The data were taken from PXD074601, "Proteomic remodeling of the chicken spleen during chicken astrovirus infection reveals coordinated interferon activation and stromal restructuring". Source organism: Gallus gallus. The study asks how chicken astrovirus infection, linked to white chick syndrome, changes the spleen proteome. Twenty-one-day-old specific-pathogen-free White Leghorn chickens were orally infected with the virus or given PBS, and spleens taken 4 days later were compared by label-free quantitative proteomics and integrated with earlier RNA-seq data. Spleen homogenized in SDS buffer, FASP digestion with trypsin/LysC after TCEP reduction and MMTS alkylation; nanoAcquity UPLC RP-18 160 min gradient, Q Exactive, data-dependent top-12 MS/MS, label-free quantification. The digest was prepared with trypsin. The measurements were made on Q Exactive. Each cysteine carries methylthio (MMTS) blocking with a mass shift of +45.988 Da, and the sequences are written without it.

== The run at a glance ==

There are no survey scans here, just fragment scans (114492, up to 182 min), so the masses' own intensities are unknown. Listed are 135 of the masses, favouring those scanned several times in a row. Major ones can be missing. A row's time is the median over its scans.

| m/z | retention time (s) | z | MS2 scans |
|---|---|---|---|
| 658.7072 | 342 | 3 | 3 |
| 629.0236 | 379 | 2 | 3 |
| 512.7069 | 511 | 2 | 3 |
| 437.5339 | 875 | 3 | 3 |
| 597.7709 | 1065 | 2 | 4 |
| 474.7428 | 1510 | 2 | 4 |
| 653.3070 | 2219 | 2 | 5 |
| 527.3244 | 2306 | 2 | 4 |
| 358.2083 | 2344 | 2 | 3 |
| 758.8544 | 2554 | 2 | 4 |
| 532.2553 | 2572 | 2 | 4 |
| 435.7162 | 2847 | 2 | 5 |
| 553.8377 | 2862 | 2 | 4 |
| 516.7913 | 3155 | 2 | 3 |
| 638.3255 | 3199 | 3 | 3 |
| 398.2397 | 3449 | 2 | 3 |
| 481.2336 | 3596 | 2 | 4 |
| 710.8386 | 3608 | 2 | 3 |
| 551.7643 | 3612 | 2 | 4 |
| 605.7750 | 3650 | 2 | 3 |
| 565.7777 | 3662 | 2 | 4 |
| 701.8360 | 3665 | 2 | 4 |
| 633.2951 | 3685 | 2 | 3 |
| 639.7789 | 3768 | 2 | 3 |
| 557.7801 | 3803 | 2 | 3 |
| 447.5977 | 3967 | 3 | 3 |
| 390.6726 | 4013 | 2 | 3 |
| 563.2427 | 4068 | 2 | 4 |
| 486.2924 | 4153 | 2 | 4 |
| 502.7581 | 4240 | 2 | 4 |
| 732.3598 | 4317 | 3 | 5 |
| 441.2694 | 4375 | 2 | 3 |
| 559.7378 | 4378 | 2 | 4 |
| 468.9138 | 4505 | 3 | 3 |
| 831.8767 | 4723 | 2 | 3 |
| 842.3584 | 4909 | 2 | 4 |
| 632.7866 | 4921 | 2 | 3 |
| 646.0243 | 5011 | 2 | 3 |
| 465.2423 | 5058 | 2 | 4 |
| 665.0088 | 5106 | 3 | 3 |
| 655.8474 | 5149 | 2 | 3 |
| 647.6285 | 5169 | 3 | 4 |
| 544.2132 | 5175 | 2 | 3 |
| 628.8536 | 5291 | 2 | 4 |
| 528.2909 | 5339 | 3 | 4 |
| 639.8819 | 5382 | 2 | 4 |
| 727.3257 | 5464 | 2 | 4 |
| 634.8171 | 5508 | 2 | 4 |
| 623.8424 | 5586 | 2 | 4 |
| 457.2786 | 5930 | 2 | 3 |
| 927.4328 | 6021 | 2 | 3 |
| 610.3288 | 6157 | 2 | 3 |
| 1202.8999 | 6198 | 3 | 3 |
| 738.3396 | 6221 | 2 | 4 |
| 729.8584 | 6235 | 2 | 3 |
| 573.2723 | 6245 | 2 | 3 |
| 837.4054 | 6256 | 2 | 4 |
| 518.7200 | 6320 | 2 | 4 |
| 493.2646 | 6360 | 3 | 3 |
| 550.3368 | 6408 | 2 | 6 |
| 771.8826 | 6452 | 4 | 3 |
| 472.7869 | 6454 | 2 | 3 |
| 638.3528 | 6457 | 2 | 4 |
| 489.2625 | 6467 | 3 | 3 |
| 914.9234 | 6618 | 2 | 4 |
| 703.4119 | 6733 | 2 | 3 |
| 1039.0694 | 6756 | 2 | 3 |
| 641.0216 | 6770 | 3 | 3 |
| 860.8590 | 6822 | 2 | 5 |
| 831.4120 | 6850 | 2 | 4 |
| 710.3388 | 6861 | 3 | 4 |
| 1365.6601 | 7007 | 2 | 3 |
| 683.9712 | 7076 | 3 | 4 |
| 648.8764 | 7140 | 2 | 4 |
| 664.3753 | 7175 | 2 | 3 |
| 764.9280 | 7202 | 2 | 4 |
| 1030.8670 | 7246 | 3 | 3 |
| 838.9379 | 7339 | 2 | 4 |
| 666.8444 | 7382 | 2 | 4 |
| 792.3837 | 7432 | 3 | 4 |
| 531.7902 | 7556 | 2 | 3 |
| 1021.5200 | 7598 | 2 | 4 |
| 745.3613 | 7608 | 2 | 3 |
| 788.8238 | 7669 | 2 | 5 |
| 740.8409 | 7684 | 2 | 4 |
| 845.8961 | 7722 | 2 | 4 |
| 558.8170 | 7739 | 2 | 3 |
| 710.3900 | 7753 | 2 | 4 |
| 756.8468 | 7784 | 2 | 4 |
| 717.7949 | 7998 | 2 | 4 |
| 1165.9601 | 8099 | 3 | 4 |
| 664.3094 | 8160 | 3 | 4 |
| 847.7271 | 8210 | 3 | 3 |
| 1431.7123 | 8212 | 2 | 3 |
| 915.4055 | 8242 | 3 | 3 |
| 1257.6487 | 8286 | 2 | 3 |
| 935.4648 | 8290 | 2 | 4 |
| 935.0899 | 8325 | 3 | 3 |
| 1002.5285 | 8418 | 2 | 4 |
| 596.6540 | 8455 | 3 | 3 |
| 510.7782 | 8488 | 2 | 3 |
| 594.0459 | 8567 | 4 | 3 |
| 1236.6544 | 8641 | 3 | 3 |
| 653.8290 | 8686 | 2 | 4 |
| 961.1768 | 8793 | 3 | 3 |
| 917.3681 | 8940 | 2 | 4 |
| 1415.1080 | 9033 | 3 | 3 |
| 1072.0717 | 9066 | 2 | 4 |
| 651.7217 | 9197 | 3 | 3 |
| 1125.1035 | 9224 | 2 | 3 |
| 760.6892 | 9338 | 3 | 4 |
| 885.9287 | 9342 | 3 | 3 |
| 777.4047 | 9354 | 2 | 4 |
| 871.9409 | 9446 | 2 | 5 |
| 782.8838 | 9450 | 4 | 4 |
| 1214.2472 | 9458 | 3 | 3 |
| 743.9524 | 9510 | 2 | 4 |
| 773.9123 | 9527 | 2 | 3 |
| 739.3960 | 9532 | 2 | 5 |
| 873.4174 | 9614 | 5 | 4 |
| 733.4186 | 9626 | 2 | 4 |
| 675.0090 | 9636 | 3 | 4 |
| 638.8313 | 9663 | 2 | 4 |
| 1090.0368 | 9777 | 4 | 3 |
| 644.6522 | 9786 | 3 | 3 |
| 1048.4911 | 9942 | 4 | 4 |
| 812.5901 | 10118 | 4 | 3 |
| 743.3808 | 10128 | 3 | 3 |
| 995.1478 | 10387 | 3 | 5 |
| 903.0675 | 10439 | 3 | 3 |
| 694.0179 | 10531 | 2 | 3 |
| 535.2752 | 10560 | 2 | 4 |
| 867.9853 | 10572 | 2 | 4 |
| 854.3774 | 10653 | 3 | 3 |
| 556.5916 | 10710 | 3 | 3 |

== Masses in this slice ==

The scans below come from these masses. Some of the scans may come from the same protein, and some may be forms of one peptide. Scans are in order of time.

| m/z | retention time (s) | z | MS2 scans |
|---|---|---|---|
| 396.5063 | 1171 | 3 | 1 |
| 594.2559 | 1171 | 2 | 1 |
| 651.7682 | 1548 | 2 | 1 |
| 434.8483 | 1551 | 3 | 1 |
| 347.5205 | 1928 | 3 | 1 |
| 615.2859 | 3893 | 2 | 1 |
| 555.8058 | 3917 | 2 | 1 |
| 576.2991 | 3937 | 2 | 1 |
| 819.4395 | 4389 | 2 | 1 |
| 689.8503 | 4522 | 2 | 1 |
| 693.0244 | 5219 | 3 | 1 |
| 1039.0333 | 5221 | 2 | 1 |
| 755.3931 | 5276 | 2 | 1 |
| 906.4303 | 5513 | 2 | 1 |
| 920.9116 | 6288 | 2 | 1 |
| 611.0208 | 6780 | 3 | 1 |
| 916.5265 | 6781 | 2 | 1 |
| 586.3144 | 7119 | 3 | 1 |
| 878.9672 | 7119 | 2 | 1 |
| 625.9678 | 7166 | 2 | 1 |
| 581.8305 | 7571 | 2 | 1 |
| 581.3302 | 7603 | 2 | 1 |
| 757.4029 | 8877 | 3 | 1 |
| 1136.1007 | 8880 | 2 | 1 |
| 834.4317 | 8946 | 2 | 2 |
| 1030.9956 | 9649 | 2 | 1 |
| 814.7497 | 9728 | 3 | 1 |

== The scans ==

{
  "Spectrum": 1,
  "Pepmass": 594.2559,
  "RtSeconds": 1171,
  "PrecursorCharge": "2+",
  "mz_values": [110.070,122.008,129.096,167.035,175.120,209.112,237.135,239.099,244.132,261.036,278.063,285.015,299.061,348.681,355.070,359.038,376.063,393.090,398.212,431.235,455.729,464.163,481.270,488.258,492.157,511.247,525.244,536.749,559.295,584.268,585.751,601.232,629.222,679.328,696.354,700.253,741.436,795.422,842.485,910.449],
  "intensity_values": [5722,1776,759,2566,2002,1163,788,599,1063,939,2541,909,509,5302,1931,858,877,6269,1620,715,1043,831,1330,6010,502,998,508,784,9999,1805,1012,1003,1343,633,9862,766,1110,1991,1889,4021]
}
Assigned peaks: [(175.120, "y1 +R"), (431.235, "y4 +GAQ"), (488.258, "y5 +G"), (559.295, "y6 +A"), (696.354, "y7 +H"), (348.681, "y7^2"), (795.422, "y8 +V"), (398.212, "y8^2"), (910.449, "y9 +D"), (455.729, "y9^2"), (278.063, "b2 +CQ"), (393.090, "b3 +D"), (492.157, "b4 +V"), (629.222, "b5 +H"), (700.253, "b6 +A"), (679.328, "y7-17"), (511.247, "y10-17^2"), (261.036, "b2-17"), (376.063, "b3-17"), (122.008, "a1"), (464.163, "a4"), (237.135, "internal VH"), (110.070, "imm. H")]
Call: CQDVHAGGAQR - 0.99
From: Fibrinogen C-terminal domain-containing protein (LOC112531347, A0A8V0XD36)

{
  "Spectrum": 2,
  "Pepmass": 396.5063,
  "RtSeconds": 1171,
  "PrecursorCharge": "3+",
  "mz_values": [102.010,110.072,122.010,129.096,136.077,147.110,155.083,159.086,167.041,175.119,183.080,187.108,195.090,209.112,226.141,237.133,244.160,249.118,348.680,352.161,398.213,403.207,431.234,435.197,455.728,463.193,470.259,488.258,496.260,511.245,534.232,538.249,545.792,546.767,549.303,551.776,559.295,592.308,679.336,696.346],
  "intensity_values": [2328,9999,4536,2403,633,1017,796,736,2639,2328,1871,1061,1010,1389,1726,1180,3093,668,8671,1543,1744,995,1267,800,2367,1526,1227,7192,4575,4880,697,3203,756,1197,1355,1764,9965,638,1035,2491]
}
Same neutral mass as scan 1, at another charge and at about the same time. Recurring here: scan 1's y1, y4, y5, y6, y7^2, y8^2 and y9^2.
Assigned peaks: [(175.119, "y1 +R"), (431.234, "y4 +GAQ"), (488.258, "y5 +G"), (559.295, "y6 +A"), (348.680, "y7^2 +H"), (398.213, "y8^2 +V"), (455.728, "y9^2 +D"), (511.245, "y10-17^2"), (122.010, "a1"), (237.133, "internal VH"), (352.161, "internal DVH"), (110.072, "imm. H")]
Call: CQDVHAGGAQR - 0.99
From: Fibrinogen C-terminal domain-containing protein (LOC112531347, A0A8V0XD36)

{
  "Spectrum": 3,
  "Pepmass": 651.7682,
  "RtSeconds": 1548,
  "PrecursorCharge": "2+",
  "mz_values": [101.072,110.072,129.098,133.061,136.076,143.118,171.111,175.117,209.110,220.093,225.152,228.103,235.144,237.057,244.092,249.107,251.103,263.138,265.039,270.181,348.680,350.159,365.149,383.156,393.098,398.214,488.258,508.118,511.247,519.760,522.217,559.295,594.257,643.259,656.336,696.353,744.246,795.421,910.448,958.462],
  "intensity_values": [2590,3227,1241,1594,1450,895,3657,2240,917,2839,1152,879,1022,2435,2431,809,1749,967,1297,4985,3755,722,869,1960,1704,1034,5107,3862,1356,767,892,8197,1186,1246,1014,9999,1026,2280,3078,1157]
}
Compared with scan 1, this peptide measures about 115.02 Da heavier. Shared peaks include that scan's y1, y5, y6, y7, y7^2, y8, y8^2 and y9. Moved by the same mass: that scan's b3 to 508.118 (b4 here), b5 to 744.246 (b6 here).
Assigned peaks: [(175.117, "y1 +R"), (488.258, "y5"), (559.295, "y6 +A"), (696.353, "y7 +H"), (348.680, "y7^2"), (795.421, "y8 +V"), (398.214, "y8^2"), (910.448, "y9 +D"), (519.760, "y10^2 +Q"), (594.257, "y11^2 +C"), (508.118, "b4"), (744.246, "b6 +VH"), (511.247, "y10-17^2"), (643.259, "precursor-17^2"), (244.092, "internal QD"), (101.072, "imm. Q"), (110.072, "imm. H")]
Call: DCQDVHAGGAQR - 0.99
From: Fibrinogen C-terminal domain-containing protein (LOC112531347, A0A8V0XD36)

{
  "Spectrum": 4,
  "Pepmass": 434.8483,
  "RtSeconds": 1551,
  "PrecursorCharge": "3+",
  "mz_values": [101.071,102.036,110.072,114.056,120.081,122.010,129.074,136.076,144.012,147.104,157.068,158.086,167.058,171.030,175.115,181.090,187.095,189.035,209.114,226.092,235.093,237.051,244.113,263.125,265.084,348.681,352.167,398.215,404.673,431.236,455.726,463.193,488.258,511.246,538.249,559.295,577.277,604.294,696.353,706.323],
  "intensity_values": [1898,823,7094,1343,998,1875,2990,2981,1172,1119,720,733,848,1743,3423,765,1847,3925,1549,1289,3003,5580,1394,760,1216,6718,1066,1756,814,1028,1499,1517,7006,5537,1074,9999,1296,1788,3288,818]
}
Same neutral mass as scan 3, at another charge and at about the same time. The peaks in common include that scan's y5, y6, y7, y7^2 and y8^2.
Assigned peaks: [(431.236, "y4"), (488.258, "y5 +G"), (559.295, "y6 +A"), (696.353, "y7 +H"), (348.681, "y7^2"), (398.215, "y8^2 +V"), (455.726, "y9^2 +D"), (511.246, "y10-17^2"), (101.071, "imm. Q"), (110.072, "imm. H")]
Call: DCQDVHAGGAQR - 0.99
From: Fibrinogen C-terminal domain-containing protein (LOC112531347, A0A8V0XD36)

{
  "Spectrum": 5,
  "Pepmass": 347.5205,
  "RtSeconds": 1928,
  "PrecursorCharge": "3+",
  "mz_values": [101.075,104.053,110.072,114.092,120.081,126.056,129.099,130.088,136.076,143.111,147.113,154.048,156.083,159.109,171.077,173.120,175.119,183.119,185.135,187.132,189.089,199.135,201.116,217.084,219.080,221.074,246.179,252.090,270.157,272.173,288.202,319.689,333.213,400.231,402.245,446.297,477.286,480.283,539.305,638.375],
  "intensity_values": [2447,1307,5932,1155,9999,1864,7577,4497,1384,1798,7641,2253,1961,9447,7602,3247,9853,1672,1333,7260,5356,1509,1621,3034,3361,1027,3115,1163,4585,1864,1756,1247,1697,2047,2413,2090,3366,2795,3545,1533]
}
Assigned peaks: [(175.119, "y1 +R"), (288.202, "y2 +L"), (402.245, "y3 +N"), (539.305, "y4 +H"), (270.157, "y4^2"), (638.375, "y5 +V"), (319.689, "y5^2"), (110.072, "imm. H")]
Call: SVTDVHNLR - 0.99
From: Fumarylacetoacetate hydrolase domain containing 2A (FAHD2A, A0A8V0ZDH7)

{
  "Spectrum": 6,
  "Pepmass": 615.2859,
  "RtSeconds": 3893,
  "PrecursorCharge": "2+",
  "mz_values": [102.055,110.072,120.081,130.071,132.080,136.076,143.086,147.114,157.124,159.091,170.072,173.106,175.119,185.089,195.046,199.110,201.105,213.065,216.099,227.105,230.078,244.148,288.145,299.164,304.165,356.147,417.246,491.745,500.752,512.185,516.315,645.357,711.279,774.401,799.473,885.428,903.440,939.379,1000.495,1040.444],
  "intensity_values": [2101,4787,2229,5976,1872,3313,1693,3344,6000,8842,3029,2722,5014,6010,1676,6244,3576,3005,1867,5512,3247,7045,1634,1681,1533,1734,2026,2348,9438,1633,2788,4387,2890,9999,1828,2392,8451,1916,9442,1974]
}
Assigned peaks: [(175.119, "y1 +R"), (304.165, "y2 +E"), (417.246, "y3 +L"), (516.315, "y4 +V"), (645.357, "y5 +E"), (774.401, "y6 +E"), (903.440, "y7 +E"), (1000.495, "y8 +P"), (500.752, "y8^2"), (230.078, "b2 +DN"), (885.428, "y7-18"), (491.745, "y8-18^2"), (356.147, "internal PEE"), (102.055, "imm. E")]
Call: DNPEEEVLER - 0.99
From: Joining chain of multimeric IgA and IgM (JCHAIN, E1BY93)

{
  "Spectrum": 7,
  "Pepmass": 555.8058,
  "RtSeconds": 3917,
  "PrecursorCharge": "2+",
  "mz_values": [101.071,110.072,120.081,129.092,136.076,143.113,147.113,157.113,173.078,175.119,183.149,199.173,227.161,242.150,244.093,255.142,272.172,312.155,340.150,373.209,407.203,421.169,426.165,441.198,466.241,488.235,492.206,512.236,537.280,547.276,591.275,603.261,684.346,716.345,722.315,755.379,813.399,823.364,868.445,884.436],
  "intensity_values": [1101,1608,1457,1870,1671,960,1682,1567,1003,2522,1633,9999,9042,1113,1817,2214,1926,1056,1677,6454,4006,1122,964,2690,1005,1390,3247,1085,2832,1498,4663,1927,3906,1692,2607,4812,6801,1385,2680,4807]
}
Assigned peaks: [(147.113, "y1 +K"), (373.209, "y3 +PE"), (488.235, "y4 +D"), (603.261, "y5 +D"), (716.345, "y6 +I"), (813.399, "y7 +P"), (407.203, "y7^2"), (884.436, "y8 +A"), (441.198, "internal PIDD")]
Call: LLAPIDDPEK - 0.99
From: Fumarylacetoacetate hydrolase domain containing 2A (FAHD2A, A0A8V0ZDH7)

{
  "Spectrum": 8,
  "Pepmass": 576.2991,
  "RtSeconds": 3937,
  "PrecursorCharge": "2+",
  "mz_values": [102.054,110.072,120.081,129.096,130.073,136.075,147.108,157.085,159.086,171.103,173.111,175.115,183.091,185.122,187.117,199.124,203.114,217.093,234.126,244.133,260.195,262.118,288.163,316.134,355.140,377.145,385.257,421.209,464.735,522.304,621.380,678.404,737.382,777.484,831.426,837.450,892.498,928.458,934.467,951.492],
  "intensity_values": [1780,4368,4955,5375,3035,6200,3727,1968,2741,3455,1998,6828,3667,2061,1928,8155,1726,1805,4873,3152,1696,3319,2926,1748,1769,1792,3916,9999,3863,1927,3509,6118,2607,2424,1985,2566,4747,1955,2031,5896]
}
Assigned peaks: [(522.304, "y4"), (621.380, "y5 +V"), (837.450, "y7 +SE"), (951.492, "y8 +N"), (934.467, "y8-17"), (102.054, "imm. E"), (120.081, "imm. F")]
Call: AQNSEVSFLR via the M+1 peak - 0.90
From: Chromatin assembly factor 1 subunit A (CHAF1A, Q5R1T0)

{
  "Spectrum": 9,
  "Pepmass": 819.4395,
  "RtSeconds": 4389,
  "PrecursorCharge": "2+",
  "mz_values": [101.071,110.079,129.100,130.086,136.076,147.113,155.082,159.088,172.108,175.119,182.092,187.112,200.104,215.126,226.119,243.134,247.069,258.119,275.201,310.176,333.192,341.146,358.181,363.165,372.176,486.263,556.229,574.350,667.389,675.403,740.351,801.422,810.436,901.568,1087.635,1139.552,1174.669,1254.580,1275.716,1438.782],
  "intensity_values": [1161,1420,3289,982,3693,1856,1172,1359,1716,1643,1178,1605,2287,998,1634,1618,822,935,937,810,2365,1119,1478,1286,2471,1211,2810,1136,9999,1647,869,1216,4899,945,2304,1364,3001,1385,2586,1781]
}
Assigned peaks: [(147.113, "y1 +K"), (574.350, "y5"), (675.403, "y6 +T"), (901.568, "y8 +LL"), (1087.635, "y10 +GE"), (1174.669, "y11 +S"), (1275.716, "y12 +T"), (1438.782, "y13 +Y"), (200.104, "b2 +QA"), (363.165, "b3 +Y"), (130.086, "y1-17"), (182.092, "b2-18"), (101.071, "a1"), (172.108, "a2"), (810.436, "precursor-18^2"), (243.134, "internal EL"), (136.076, "imm. Y")]
Call: QAYTSGELLTGELKK - 0.99
From: Tryptophan--tRNA ligase, cytoplasmic (WARS, E1C2Z5)

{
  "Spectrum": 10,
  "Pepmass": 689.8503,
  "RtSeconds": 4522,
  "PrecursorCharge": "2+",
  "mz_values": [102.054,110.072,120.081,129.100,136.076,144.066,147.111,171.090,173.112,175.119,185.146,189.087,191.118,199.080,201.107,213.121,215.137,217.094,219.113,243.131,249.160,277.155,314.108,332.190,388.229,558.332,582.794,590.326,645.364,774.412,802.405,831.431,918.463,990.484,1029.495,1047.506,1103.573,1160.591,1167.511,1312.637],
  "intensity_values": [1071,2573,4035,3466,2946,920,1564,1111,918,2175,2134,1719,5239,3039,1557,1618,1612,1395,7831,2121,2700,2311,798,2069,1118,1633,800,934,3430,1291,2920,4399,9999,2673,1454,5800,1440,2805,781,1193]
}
Assigned peaks: [(175.119, "y1 +R"), (388.229, "y4 +AAA"), (558.332, "y6 +GL"), (645.364, "y7 +S"), (774.412, "y8 +E"), (831.431, "y9 +G"), (918.463, "y10 +S"), (1047.506, "y11 +E"), (1160.591, "y12 +L"), (219.113, "b2 +AF"), (1029.495, "y11-18"), (191.118, "a2"), (215.137, "internal LE-28"), (243.131, "internal LE"), (102.054, "imm. E"), (120.081, "imm. F")]
Call: AFLESGESGLAAAR - 0.99
From: Fumarylacetoacetate hydrolase domain containing 2A (FAHD2A, A0A8V0ZDH7)

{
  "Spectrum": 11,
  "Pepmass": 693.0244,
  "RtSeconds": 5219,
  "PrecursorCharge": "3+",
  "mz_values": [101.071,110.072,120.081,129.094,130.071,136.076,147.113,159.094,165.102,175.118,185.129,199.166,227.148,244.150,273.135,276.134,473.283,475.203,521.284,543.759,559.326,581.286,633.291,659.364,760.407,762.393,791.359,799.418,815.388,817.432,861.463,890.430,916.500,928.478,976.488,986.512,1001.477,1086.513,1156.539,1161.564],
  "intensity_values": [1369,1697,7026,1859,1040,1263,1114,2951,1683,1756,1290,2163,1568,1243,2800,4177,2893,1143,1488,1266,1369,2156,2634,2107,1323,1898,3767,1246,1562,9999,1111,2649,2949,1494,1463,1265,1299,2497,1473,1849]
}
Assigned peaks: [(175.118, "y1 +R"), (473.283, "y5"), (659.364, "y6 +W"), (760.407, "y7 +T"), (817.432, "y8 +G"), (916.500, "y9 +V"), (521.284, "b5"), (762.393, "b8 +PSG"), (861.463, "b9 +V"), (976.488, "b10 +D"), (1161.564, "b12 +NA"), (581.286, "b12^2"), (799.418, "y8-18"), (185.129, "internal AL"), (110.072, "imm. H"), (159.094, "imm. W")]
Call: VIHGNPSGVDNAVGTWGGALR - 0.99
From: Mevalonate kinase (MVK, A0A8V0ZEQ7)

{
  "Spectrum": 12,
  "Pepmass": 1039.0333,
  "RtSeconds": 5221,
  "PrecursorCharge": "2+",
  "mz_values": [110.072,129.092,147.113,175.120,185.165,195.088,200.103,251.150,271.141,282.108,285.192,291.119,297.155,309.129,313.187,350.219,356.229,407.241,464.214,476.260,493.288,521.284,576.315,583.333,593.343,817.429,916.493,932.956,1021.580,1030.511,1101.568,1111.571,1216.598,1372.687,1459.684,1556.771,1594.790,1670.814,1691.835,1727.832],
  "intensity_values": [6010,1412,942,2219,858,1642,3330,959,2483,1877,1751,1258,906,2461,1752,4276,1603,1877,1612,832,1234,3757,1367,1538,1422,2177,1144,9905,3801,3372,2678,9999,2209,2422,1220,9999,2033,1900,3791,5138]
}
The same neutral mass as scan 11, at another charge and at about the same time. Recurring here: that scan's b5, y1, y8 and y9.
Assigned peaks: [(175.120, "y1 +R"), (817.429, "y8"), (916.493, "y9 +V"), (1101.568, "y11 +NA"), (1216.598, "y12 +D"), (1372.687, "y14 +GV"), (1556.771, "y16 +PS"), (1670.814, "y17 +N"), (1727.832, "y18 +G"), (932.956, "y19^2 +H"), (350.219, "b3 +VIH"), (407.241, "b4 +G"), (521.284, "b5 +N"), (185.165, "a2"), (493.288, "a5"), (1030.511, "precursor-17^2"), (195.088, "internal HG"), (251.150, "internal IH"), (309.129, "internal HGN"), (110.072, "imm. H")]
Call: VIHGNPSGVDNAVGTWGGALR - 0.99
From: Mevalonate kinase (MVK, A0A8V0ZEQ7)

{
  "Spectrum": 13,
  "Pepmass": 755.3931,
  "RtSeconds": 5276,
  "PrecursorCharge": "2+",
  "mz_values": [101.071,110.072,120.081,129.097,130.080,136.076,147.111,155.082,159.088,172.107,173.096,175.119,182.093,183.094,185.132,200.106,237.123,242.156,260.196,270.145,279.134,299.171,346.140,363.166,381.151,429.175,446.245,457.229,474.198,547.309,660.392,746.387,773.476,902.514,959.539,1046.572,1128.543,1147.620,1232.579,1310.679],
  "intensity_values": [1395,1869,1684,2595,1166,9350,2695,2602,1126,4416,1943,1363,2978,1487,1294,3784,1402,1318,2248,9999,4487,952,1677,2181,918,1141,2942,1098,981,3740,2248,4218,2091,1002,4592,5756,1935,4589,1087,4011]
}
Compared with scan 9, the neutral mass is about 128.09 Da lighter. Shared peaks include scan 9's b3 and y1. Shifted by that mass: that scan's y6 to 547.309 (y5 here), y8 to 773.476 (y7 here), y10 to 959.539 (y9 here), y11 to 1046.572 (y10 here), y12 to 1147.620 (y11 here).
Assigned peaks: [(147.111, "y1 +K"), (260.196, "y2 +L"), (547.309, "y5 +TGE"), (660.392, "y6 +L"), (773.476, "y7 +L"), (902.514, "y8 +E"), (959.539, "y9 +G"), (1046.572, "y10 +S"), (1147.620, "y11 +T"), (1310.679, "y12 +Y"), (363.166, "b3 +QAY"), (182.093, "b2-18"), (346.140, "b3-17"), (1232.579, "b12-18"), (101.071, "a1"), (172.107, "a2"), (746.387, "precursor-18^2"), (136.076, "imm. Y")]
Call: QAYTSGELLTGELK - 0.99
From: Tryptophan--tRNA ligase, cytoplasmic (WARS, E1C2Z5)

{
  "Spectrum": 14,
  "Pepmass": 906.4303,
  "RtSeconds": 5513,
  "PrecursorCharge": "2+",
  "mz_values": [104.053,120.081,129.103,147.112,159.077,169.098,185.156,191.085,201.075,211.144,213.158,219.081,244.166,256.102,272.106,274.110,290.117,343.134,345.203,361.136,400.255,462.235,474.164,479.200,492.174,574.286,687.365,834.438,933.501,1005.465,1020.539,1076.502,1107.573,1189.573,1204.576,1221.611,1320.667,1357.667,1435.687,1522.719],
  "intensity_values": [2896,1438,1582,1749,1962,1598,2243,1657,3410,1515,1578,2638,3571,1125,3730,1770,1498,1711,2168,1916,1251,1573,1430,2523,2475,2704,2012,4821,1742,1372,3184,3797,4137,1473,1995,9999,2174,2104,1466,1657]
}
Assigned peaks: [(147.112, "y1 +K"), (244.166, "y2 +P"), (574.286, "y5 +NDT"), (687.365, "y6 +L"), (834.438, "y7 +F"), (933.501, "y8 +V"), (1020.539, "y9 +S"), (1107.573, "y10 +S"), (1221.611, "y11 +N"), (1320.667, "y12 +V"), (1435.687, "y13 +D"), (1522.719, "y14 +S"), (219.081, "b2 +MS"), (290.117, "b3 +A"), (492.174, "b5 +SD"), (129.103, "y1-18"), (1204.576, "y11-17"), (272.106, "b3-18"), (474.164, "b5-18"), (191.085, "a2"), (159.077, "internal SA"), (361.136, "internal SASD"), (104.053, "imm. M"), (120.081, "imm. F")]
Call: MSASDVNSSVFLNDTPK - 0.99
From: Tryptophan--tRNA ligase, cytoplasmic (WARS, E1C2Z5)

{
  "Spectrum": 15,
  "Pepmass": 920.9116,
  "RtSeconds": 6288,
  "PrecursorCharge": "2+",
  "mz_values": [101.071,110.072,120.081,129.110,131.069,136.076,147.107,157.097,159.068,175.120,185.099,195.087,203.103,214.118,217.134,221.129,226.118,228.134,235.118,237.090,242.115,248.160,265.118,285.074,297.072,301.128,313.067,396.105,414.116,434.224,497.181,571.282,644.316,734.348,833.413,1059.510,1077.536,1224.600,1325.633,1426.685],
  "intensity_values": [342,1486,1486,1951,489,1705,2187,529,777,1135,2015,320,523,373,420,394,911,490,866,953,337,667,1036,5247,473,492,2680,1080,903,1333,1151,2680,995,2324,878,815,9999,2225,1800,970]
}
Assigned peaks: [(248.160, "y2 +TK"), (434.224, "y4 +GE"), (571.282, "y5 +H"), (734.348, "y6 +Y"), (833.413, "y7 +V"), (1077.536, "y9 +PF"), (1224.600, "y10 +F"), (1426.685, "y12 +TT"), (313.067, "b2 +CY"), (414.116, "b3 +T"), (396.105, "b3-18"), (285.074, "a2"), (195.087, "internal HG"), (203.103, "internal TT"), (265.118, "internal YT"), (301.128, "internal YH"), (644.316, "internal PFVYH"), (110.072, "imm. H"), (120.081, "imm. F"), (136.076, "imm. Y")]
Call: CYTTTFPFVYHGETK via the M+1 peak - 0.99
From: Joining chain of multimeric IgA and IgM (JCHAIN, E1BY93)

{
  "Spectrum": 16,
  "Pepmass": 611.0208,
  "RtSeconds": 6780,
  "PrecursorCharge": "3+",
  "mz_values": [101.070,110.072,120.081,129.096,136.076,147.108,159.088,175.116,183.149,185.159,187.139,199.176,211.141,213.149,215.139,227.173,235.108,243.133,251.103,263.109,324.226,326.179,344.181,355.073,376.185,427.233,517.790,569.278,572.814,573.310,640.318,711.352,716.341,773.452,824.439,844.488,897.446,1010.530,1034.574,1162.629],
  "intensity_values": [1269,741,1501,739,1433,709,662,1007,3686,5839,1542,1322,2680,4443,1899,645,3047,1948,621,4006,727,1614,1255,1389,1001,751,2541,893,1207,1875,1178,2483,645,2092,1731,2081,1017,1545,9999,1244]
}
Assigned peaks: [(175.116, "y1 +R"), (569.278, "y4 +HQE"), (640.318, "y5 +A"), (711.352, "y6 +A"), (824.439, "y7 +I"), (1034.574, "y9 +PL"), (517.790, "y9^2"), (1162.629, "y10 +Q"), (572.814, "y10-18^2"), (573.310, "y10-17^2"), (324.226, "internal PLI"), (344.181, "internal IET"), (101.070, "imm. Q"), (110.072, "imm. H")]
Call: VLIETLQPLIAAHQER - 0.90
From: Tryptophan--tRNA ligase, cytoplasmic (WARS, E1C2Z5)

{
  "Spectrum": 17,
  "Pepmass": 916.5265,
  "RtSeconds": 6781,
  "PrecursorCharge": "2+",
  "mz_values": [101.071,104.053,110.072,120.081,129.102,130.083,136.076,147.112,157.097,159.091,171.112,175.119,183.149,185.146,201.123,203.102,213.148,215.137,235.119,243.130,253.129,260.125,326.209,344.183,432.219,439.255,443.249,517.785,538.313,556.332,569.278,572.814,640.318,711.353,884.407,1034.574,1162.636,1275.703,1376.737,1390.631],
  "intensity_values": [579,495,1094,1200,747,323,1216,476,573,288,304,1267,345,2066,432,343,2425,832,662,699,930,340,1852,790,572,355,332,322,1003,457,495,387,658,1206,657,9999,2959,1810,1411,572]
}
Assigned peaks: [(175.119, "y1 +R"), (432.219, "y3 +QE"), (569.278, "y4 +H"), (640.318, "y5 +A"), (711.353, "y6 +A"), (1034.574, "y9 +PLI"), (517.785, "y9^2"), (1162.636, "y10 +Q"), (1275.703, "y11 +L"), (1376.737, "y12 +T"), (556.332, "b5"), (572.814, "y10-18^2"), (538.313, "b5-18"), (215.137, "internal TL"), (344.183, "internal IET"), (101.071, "imm. Q"), (110.072, "imm. H")]
Call: VLIETLQPLIAAHQER via the M+1 peak - 0.99
From: Tryptophan--tRNA ligase, cytoplasmic (WARS, E1C2Z5)

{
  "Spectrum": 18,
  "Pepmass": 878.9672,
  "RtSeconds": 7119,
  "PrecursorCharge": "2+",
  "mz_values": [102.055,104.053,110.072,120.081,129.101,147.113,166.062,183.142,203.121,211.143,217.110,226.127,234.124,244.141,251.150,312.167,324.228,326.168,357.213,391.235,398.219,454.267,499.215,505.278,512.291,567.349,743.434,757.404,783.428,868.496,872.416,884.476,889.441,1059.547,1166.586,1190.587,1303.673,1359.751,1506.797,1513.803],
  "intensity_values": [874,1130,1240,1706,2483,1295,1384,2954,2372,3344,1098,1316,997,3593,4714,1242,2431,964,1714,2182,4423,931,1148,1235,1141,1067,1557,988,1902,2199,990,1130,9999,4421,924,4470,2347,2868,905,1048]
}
Assigned peaks: [(147.113, "y1 +K"), (391.235, "y3 +PF"), (505.278, "y4 +N"), (889.441, "y8"), (1059.547, "y10 +GI"), (1190.587, "y11 +M"), (1303.673, "y12 +L"), (1513.803, "y14 +PL"), (757.404, "y14^2"), (454.267, "b4"), (567.349, "b5 +L"), (868.496, "b8 +MGI"), (129.101, "y1-18"), (872.416, "y8-17"), (211.143, "internal PL"), (324.228, "internal PLL"), (326.168, "internal DPL"), (499.215, "internal PASEN"), (512.291, "internal PLLMG"), (102.055, "imm. E"), (104.053, "imm. M"), (120.081, "imm. F")]
Call: KDPLLMGIPASENPFK - 0.99
From: Guanine nucleotide-binding protein subunit gamma (GNG12, A0A8V1A0I9)

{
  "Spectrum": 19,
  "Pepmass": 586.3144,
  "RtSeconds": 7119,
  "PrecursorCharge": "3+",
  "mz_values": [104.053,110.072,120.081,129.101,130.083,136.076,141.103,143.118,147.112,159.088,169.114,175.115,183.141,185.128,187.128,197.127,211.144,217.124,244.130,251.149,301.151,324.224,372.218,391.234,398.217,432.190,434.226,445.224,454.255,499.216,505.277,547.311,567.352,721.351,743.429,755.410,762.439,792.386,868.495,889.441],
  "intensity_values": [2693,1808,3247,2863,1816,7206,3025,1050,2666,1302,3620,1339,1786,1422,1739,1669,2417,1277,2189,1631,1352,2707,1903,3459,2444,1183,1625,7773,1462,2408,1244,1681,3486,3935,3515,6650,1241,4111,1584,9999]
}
Same neutral mass as scan 18, in a different charge state and at about the same time. Recurring here: that scan's b5, b8, y1, y3, y4 and y8.
Assigned peaks: [(147.112, "y1 +K"), (391.234, "y3 +PF"), (505.277, "y4 +N"), (721.351, "y6 +SE"), (792.386, "y7 +A"), (889.441, "y8 +P"), (445.224, "y8^2"), (244.130, "b2 +KD"), (567.352, "b5 +PLL"), (755.410, "b7 +MG"), (868.495, "b8 +I"), (129.101, "y1-18"), (211.144, "internal PL"), (499.216, "internal PASEN"), (104.053, "imm. M"), (120.081, "imm. F")]
Call: KDPLLMGIPASENPFK - 0.99
From: Guanine nucleotide-binding protein subunit gamma (GNG12, A0A8V1A0I9)
Another precursor seems to contribute: IHFPLATYAPVISAEK (3+, m/z 586.33): b2 251.149, b3 398.217, y4 434.226, y5 547.311, y7 743.429

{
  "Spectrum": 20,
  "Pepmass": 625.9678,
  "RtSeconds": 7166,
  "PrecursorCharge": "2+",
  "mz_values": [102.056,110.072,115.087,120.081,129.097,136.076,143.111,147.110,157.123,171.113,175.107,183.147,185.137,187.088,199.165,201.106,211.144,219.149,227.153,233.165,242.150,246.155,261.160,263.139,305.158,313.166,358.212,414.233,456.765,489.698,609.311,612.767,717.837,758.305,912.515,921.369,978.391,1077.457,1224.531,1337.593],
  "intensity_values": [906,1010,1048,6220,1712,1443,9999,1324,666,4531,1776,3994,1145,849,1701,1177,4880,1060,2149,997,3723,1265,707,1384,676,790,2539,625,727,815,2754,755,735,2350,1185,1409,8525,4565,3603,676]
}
Assigned peaks: no assignments
Call: no confident match
Part of the spectrum fits: GIAAEPLFVGYCPHEAR (3+, m/z 625.97): b2 171.113, b3 242.150, y2 246.155, y5 609.311, y6 758.305, y7 921.369, y8 978.391, y9 1077.457, y10 1224.531

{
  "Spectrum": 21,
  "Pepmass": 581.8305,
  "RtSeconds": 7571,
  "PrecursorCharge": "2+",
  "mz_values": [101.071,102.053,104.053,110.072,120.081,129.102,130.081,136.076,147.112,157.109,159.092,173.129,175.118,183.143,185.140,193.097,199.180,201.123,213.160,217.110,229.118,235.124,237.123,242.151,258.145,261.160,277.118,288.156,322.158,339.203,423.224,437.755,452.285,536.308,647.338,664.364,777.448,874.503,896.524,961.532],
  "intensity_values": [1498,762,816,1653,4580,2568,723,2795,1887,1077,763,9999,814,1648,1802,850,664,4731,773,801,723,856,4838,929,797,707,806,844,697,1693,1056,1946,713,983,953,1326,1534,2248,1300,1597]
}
Assigned peaks: [(147.112, "y1 +K"), (423.224, "y3 +FE"), (536.308, "y4 +L"), (664.364, "y5 +Q"), (777.448, "y6 +L"), (874.503, "y7 +P"), (437.755, "y7^2"), (961.532, "y8 +S"), (201.123, "b2 +SL"), (288.156, "b3 +S"), (129.102, "y1-18"), (258.145, "y2-18"), (647.338, "y5-17"), (173.129, "a2"), (242.151, "internal LQ"), (261.160, "internal LF"), (277.118, "internal FE"), (339.203, "internal PLQ"), (452.285, "internal PLQL"), (101.071, "imm. Q"), (120.081, "imm. F")]
Call: SLSPLQLFEK via the M+1 peak - 0.99
From: Tryptophan--tRNA ligase, cytoplasmic (WARS, E1C2Z5)

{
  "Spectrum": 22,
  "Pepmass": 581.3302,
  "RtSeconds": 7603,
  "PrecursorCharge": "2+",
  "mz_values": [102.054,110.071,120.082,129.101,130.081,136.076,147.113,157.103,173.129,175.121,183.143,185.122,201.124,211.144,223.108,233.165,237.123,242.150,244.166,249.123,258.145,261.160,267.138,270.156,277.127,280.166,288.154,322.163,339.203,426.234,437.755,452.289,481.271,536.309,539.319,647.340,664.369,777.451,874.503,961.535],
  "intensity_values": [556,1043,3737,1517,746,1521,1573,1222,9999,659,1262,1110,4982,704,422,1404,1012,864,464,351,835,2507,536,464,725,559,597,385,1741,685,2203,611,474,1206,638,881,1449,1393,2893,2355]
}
Assigned peaks: [(147.113, "y1 +K"), (536.309, "y4 +LFE"), (664.369, "y5 +Q"), (777.451, "y6 +L"), (874.503, "y7 +P"), (437.755, "y7^2"), (961.535, "y8 +S"), (481.271, "y8^2"), (201.124, "b2 +SL"), (288.154, "b3 +S"), (129.101, "y1-18"), (258.145, "y2-18"), (647.340, "y5-17"), (173.129, "a2"), (211.144, "internal PL"), (233.165, "internal LF-28"), (242.150, "internal LQ"), (261.160, "internal LF"), (339.203, "internal PLQ"), (426.234, "internal SPLQ"), (452.289, "internal PLQL"), (102.054, "imm. E"), (120.082, "imm. F")]
Call: SLSPLQLFEK - 0.99
From: Tryptophan--tRNA ligase, cytoplasmic (WARS, E1C2Z5)

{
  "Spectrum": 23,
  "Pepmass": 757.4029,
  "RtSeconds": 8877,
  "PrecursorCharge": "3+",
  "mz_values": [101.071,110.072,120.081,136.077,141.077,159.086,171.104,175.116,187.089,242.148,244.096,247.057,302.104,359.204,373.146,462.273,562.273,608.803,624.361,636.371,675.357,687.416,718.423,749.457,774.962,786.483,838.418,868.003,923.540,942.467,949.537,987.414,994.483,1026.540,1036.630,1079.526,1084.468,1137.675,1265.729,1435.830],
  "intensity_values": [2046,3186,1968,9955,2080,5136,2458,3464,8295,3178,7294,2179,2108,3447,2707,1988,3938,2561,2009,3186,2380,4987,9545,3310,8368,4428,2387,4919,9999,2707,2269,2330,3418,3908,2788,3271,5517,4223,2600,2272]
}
Assigned peaks: [(175.116, "y1 +R"), (687.416, "y6"), (786.483, "y7 +V"), (923.540, "y8 +H"), (462.273, "y8^2"), (1036.630, "y9 +I"), (1137.675, "y10 +T"), (1265.729, "y11 +Q"), (1435.830, "y13 +GL"), (718.423, "y13^2"), (774.962, "y14^2 +L"), (868.003, "y15^2 +W"), (949.537, "y16^2 +Y"), (244.096, "b3 +ADG"), (624.361, "y11-18^2"), (242.148, "internal LQ"), (101.071, "imm. Q"), (110.072, "imm. H"), (136.077, "imm. Y")]
Call: ADGEYWLGLQTIHVLTLQGR - 0.99
From: Fibrinogen C-terminal domain-containing protein (LOC112531347, A0A8V0XD36)

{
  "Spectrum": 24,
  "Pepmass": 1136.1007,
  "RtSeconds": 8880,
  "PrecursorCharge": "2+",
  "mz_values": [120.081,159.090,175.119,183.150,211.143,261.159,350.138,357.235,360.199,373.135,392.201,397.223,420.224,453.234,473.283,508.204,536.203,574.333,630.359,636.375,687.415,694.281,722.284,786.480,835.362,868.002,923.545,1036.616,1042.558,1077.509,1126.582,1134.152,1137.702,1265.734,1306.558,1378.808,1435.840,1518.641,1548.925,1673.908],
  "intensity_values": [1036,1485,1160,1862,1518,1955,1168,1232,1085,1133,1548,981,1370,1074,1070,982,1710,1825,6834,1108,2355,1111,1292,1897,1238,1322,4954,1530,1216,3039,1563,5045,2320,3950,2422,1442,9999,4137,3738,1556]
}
Assigned peaks: [(175.119, "y1 +R"), (360.199, "y3 +QG"), (473.283, "y4 +L"), (574.333, "y5 +T"), (687.415, "y6 +L"), (786.480, "y7 +V"), (923.545, "y8 +H"), (1036.616, "y9 +I"), (1265.734, "y11 +QT"), (1378.808, "y12 +L"), (1435.840, "y13 +G"), (1548.925, "y14 +L"), (868.002, "y15^2 +W"), (1042.558, "y18^2 +GEY"), (373.135, "b4"), (536.203, "b5 +Y"), (722.284, "b6 +W"), (835.362, "b7 +L"), (508.204, "a5"), (694.281, "a6"), (1126.582, "precursor-18^2"), (350.138, "internal GEY"), (159.090, "imm. W")]
Call: ADGEYWLGLQTIHVLTLQGR via the M+1 peak - 0.99
From: Fibrinogen C-terminal domain-containing protein (LOC112531347, A0A8V0XD36)

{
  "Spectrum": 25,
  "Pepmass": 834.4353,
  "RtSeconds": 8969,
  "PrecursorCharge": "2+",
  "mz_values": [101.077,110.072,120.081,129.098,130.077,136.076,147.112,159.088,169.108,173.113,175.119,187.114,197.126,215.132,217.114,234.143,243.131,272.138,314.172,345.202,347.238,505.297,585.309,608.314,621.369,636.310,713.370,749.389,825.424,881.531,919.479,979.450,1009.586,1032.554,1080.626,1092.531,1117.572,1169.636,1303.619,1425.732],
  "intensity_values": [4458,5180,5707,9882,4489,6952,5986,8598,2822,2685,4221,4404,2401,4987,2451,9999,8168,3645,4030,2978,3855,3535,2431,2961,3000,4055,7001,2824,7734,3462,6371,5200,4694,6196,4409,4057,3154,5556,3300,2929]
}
Assigned peaks: no assignments
Call: unknown

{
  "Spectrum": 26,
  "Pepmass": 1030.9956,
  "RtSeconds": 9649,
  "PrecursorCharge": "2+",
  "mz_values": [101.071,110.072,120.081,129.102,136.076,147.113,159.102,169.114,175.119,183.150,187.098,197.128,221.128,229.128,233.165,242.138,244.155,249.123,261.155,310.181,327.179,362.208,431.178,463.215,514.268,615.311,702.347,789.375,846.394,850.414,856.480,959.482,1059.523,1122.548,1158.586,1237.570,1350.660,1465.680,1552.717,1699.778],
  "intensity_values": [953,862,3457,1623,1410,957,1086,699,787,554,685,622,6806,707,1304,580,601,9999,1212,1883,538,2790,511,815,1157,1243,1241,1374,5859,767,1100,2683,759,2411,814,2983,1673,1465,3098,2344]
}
Assigned peaks: [(147.113, "y1 +K"), (310.181, "y2 +Y"), (514.268, "y4 +GF"), (615.311, "y5 +T"), (702.347, "y6 +S"), (789.375, "y7 +S"), (846.394, "y8 +G"), (959.482, "y9 +L"), (1122.548, "y10 +Y"), (1237.570, "y11 +D"), (1350.660, "y12 +L"), (1465.680, "y13 +D"), (1552.717, "y14 +S"), (1699.778, "y15 +F"), (249.123, "b2 +TF"), (362.208, "b3 +I"), (129.102, "y1-18"), (221.128, "a2"), (431.178, "internal SDLD"), (120.081, "imm. F"), (136.076, "imm. Y")]
Call: TFIFSDLDYLGSSTGFYK - 0.99
From: Tryptophan--tRNA ligase, cytoplasmic (WARS, E1C2Z5)

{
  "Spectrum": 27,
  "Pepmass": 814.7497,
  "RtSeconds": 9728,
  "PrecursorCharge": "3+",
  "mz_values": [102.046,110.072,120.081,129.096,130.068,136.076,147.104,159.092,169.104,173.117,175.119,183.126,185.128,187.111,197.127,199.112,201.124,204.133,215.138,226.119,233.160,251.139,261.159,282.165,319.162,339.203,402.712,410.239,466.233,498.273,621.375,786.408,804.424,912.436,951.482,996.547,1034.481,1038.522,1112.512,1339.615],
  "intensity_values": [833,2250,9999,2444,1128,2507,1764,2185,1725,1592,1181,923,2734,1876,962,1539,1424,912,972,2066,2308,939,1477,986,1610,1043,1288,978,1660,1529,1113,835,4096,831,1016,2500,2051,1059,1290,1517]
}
Assigned peaks: [(204.133, "y2 +GK"), (319.162, "y3 +N[Deamidated]"), (466.233, "y4 +F"), (804.424, "y7 +PQI"), (402.712, "y7^2"), (951.482, "y8 +F"), (1038.522, "y9 +S"), (201.124, "b2 +IS"), (996.547, "b10"), (187.111, "y2-17"), (498.273, "b5-18"), (185.128, "internal AI"), (226.119, "internal PQ"), (261.159, "internal IF"), (339.203, "internal PQI"), (410.239, "internal PAIQ"), (120.081, "imm. F")]
Call: ISFPAIQAAPSFSSSFPQIFN[Deamidated]GK - 0.90
From: Tryptophan--tRNA ligase, cytoplasmic (WARS, E1C2Z5)

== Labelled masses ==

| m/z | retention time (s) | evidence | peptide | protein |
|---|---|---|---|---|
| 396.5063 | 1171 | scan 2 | CQDVHAGGAQR | Fibrinogen C-terminal domain-containing protein (A0A8V0XD36) |
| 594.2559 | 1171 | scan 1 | CQDVHAGGAQR | Fibrinogen C-terminal domain-containing protein (A0A8V0XD36) |
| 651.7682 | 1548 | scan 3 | DCQDVHAGGAQR | Fibrinogen C-terminal domain-containing protein (A0A8V0XD36) |
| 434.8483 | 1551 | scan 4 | DCQDVHAGGAQR | Fibrinogen C-terminal domain-containing protein (A0A8V0XD36) |
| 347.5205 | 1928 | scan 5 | SVTDVHNLR | FAHD2A |
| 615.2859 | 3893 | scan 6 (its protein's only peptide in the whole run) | DNPEEEVLER | JCHAIN (rests on one peptide) |
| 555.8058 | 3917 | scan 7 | LLAPIDDPEK | FAHD2A |
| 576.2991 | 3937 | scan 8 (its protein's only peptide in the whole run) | AQNSEVSFLR via the M+1 peak | CHAF1A (rests on one peptide) |
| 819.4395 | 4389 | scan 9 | QAYTSGELLTGELKK | WARS |
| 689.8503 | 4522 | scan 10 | AFLESGESGLAAAR | FAHD2A |
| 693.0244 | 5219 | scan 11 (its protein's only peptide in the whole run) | VIHGNPSGVDNAVGTWGGALR | MVK (rests on one peptide) |
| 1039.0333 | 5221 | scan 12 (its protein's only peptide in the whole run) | VIHGNPSGVDNAVGTWGGALR | MVK (rests on one peptide) |
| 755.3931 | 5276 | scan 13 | QAYTSGELLTGELK | WARS |
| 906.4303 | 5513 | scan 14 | MSASDVNSSVFLNDTPK | WARS |
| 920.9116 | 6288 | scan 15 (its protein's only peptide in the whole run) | CYTTTFPFVYHGETK via the M+1 peak | JCHAIN (rests on one peptide) |
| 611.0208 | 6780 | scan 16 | VLIETLQPLIAAHQER | WARS |
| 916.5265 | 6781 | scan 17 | VLIETLQPLIAAHQER via the M+1 peak | WARS |
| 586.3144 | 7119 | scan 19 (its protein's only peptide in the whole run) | KDPLLMGIPASENPFK | GNG12 (rests on one peptide) |
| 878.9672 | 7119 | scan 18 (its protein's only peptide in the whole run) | KDPLLMGIPASENPFK | GNG12 (rests on one peptide) |
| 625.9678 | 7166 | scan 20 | unknown | - |
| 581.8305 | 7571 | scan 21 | SLSPLQLFEK via the M+1 peak | WARS |
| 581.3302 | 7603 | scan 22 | SLSPLQLFEK | WARS |
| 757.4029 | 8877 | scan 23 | ADGEYWLGLQTIHVLTLQGR | Fibrinogen C-terminal domain-containing protein (A0A8V0XD36) |
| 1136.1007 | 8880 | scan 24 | ADGEYWLGLQTIHVLTLQGR via the M+1 peak | Fibrinogen C-terminal domain-containing protein (A0A8V0XD36) |
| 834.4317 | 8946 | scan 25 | unknown | - |
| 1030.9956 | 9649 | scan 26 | TFIFSDLDYLGSSTGFYK | WARS |
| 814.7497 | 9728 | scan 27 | ISFPAIQAAPSFSSSFPQIFN[Deamidated]GK | WARS |

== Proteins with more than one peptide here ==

- Scans 1, 2, 3, 4, 23 and 24: 3 peptides of Fibrinogen C-terminal domain-containing protein (LOC112531347, A0A8V0XD36). These scans cover residues 38-49 and 104-123 of its 253 residues.
- Scans 5, 7 and 10: 3 peptides of Fumarylacetoacetate hydrolase domain containing 2A (FAHD2A, A0A8V0ZDH7). These scans cover residues 55-68, 85-94 and 213-221 of its 325 residues.
- Scans 6 and 15: 2 peptides of Joining chain of multimeric IgA and IgM (JCHAIN, E1BY93). These scans cover residues 51-60 and 130-144 of its 158 residues.
- Scans 9, 13, 14, 16, 17, 21, 22, 26 and 27: 7 peptides of Tryptophan--tRNA ligase, cytoplasmic (WARS, E1C2Z5). These scans cover residues 11-20, 235-252, 281-303, 353-369 and 421-451 of its 473 residues.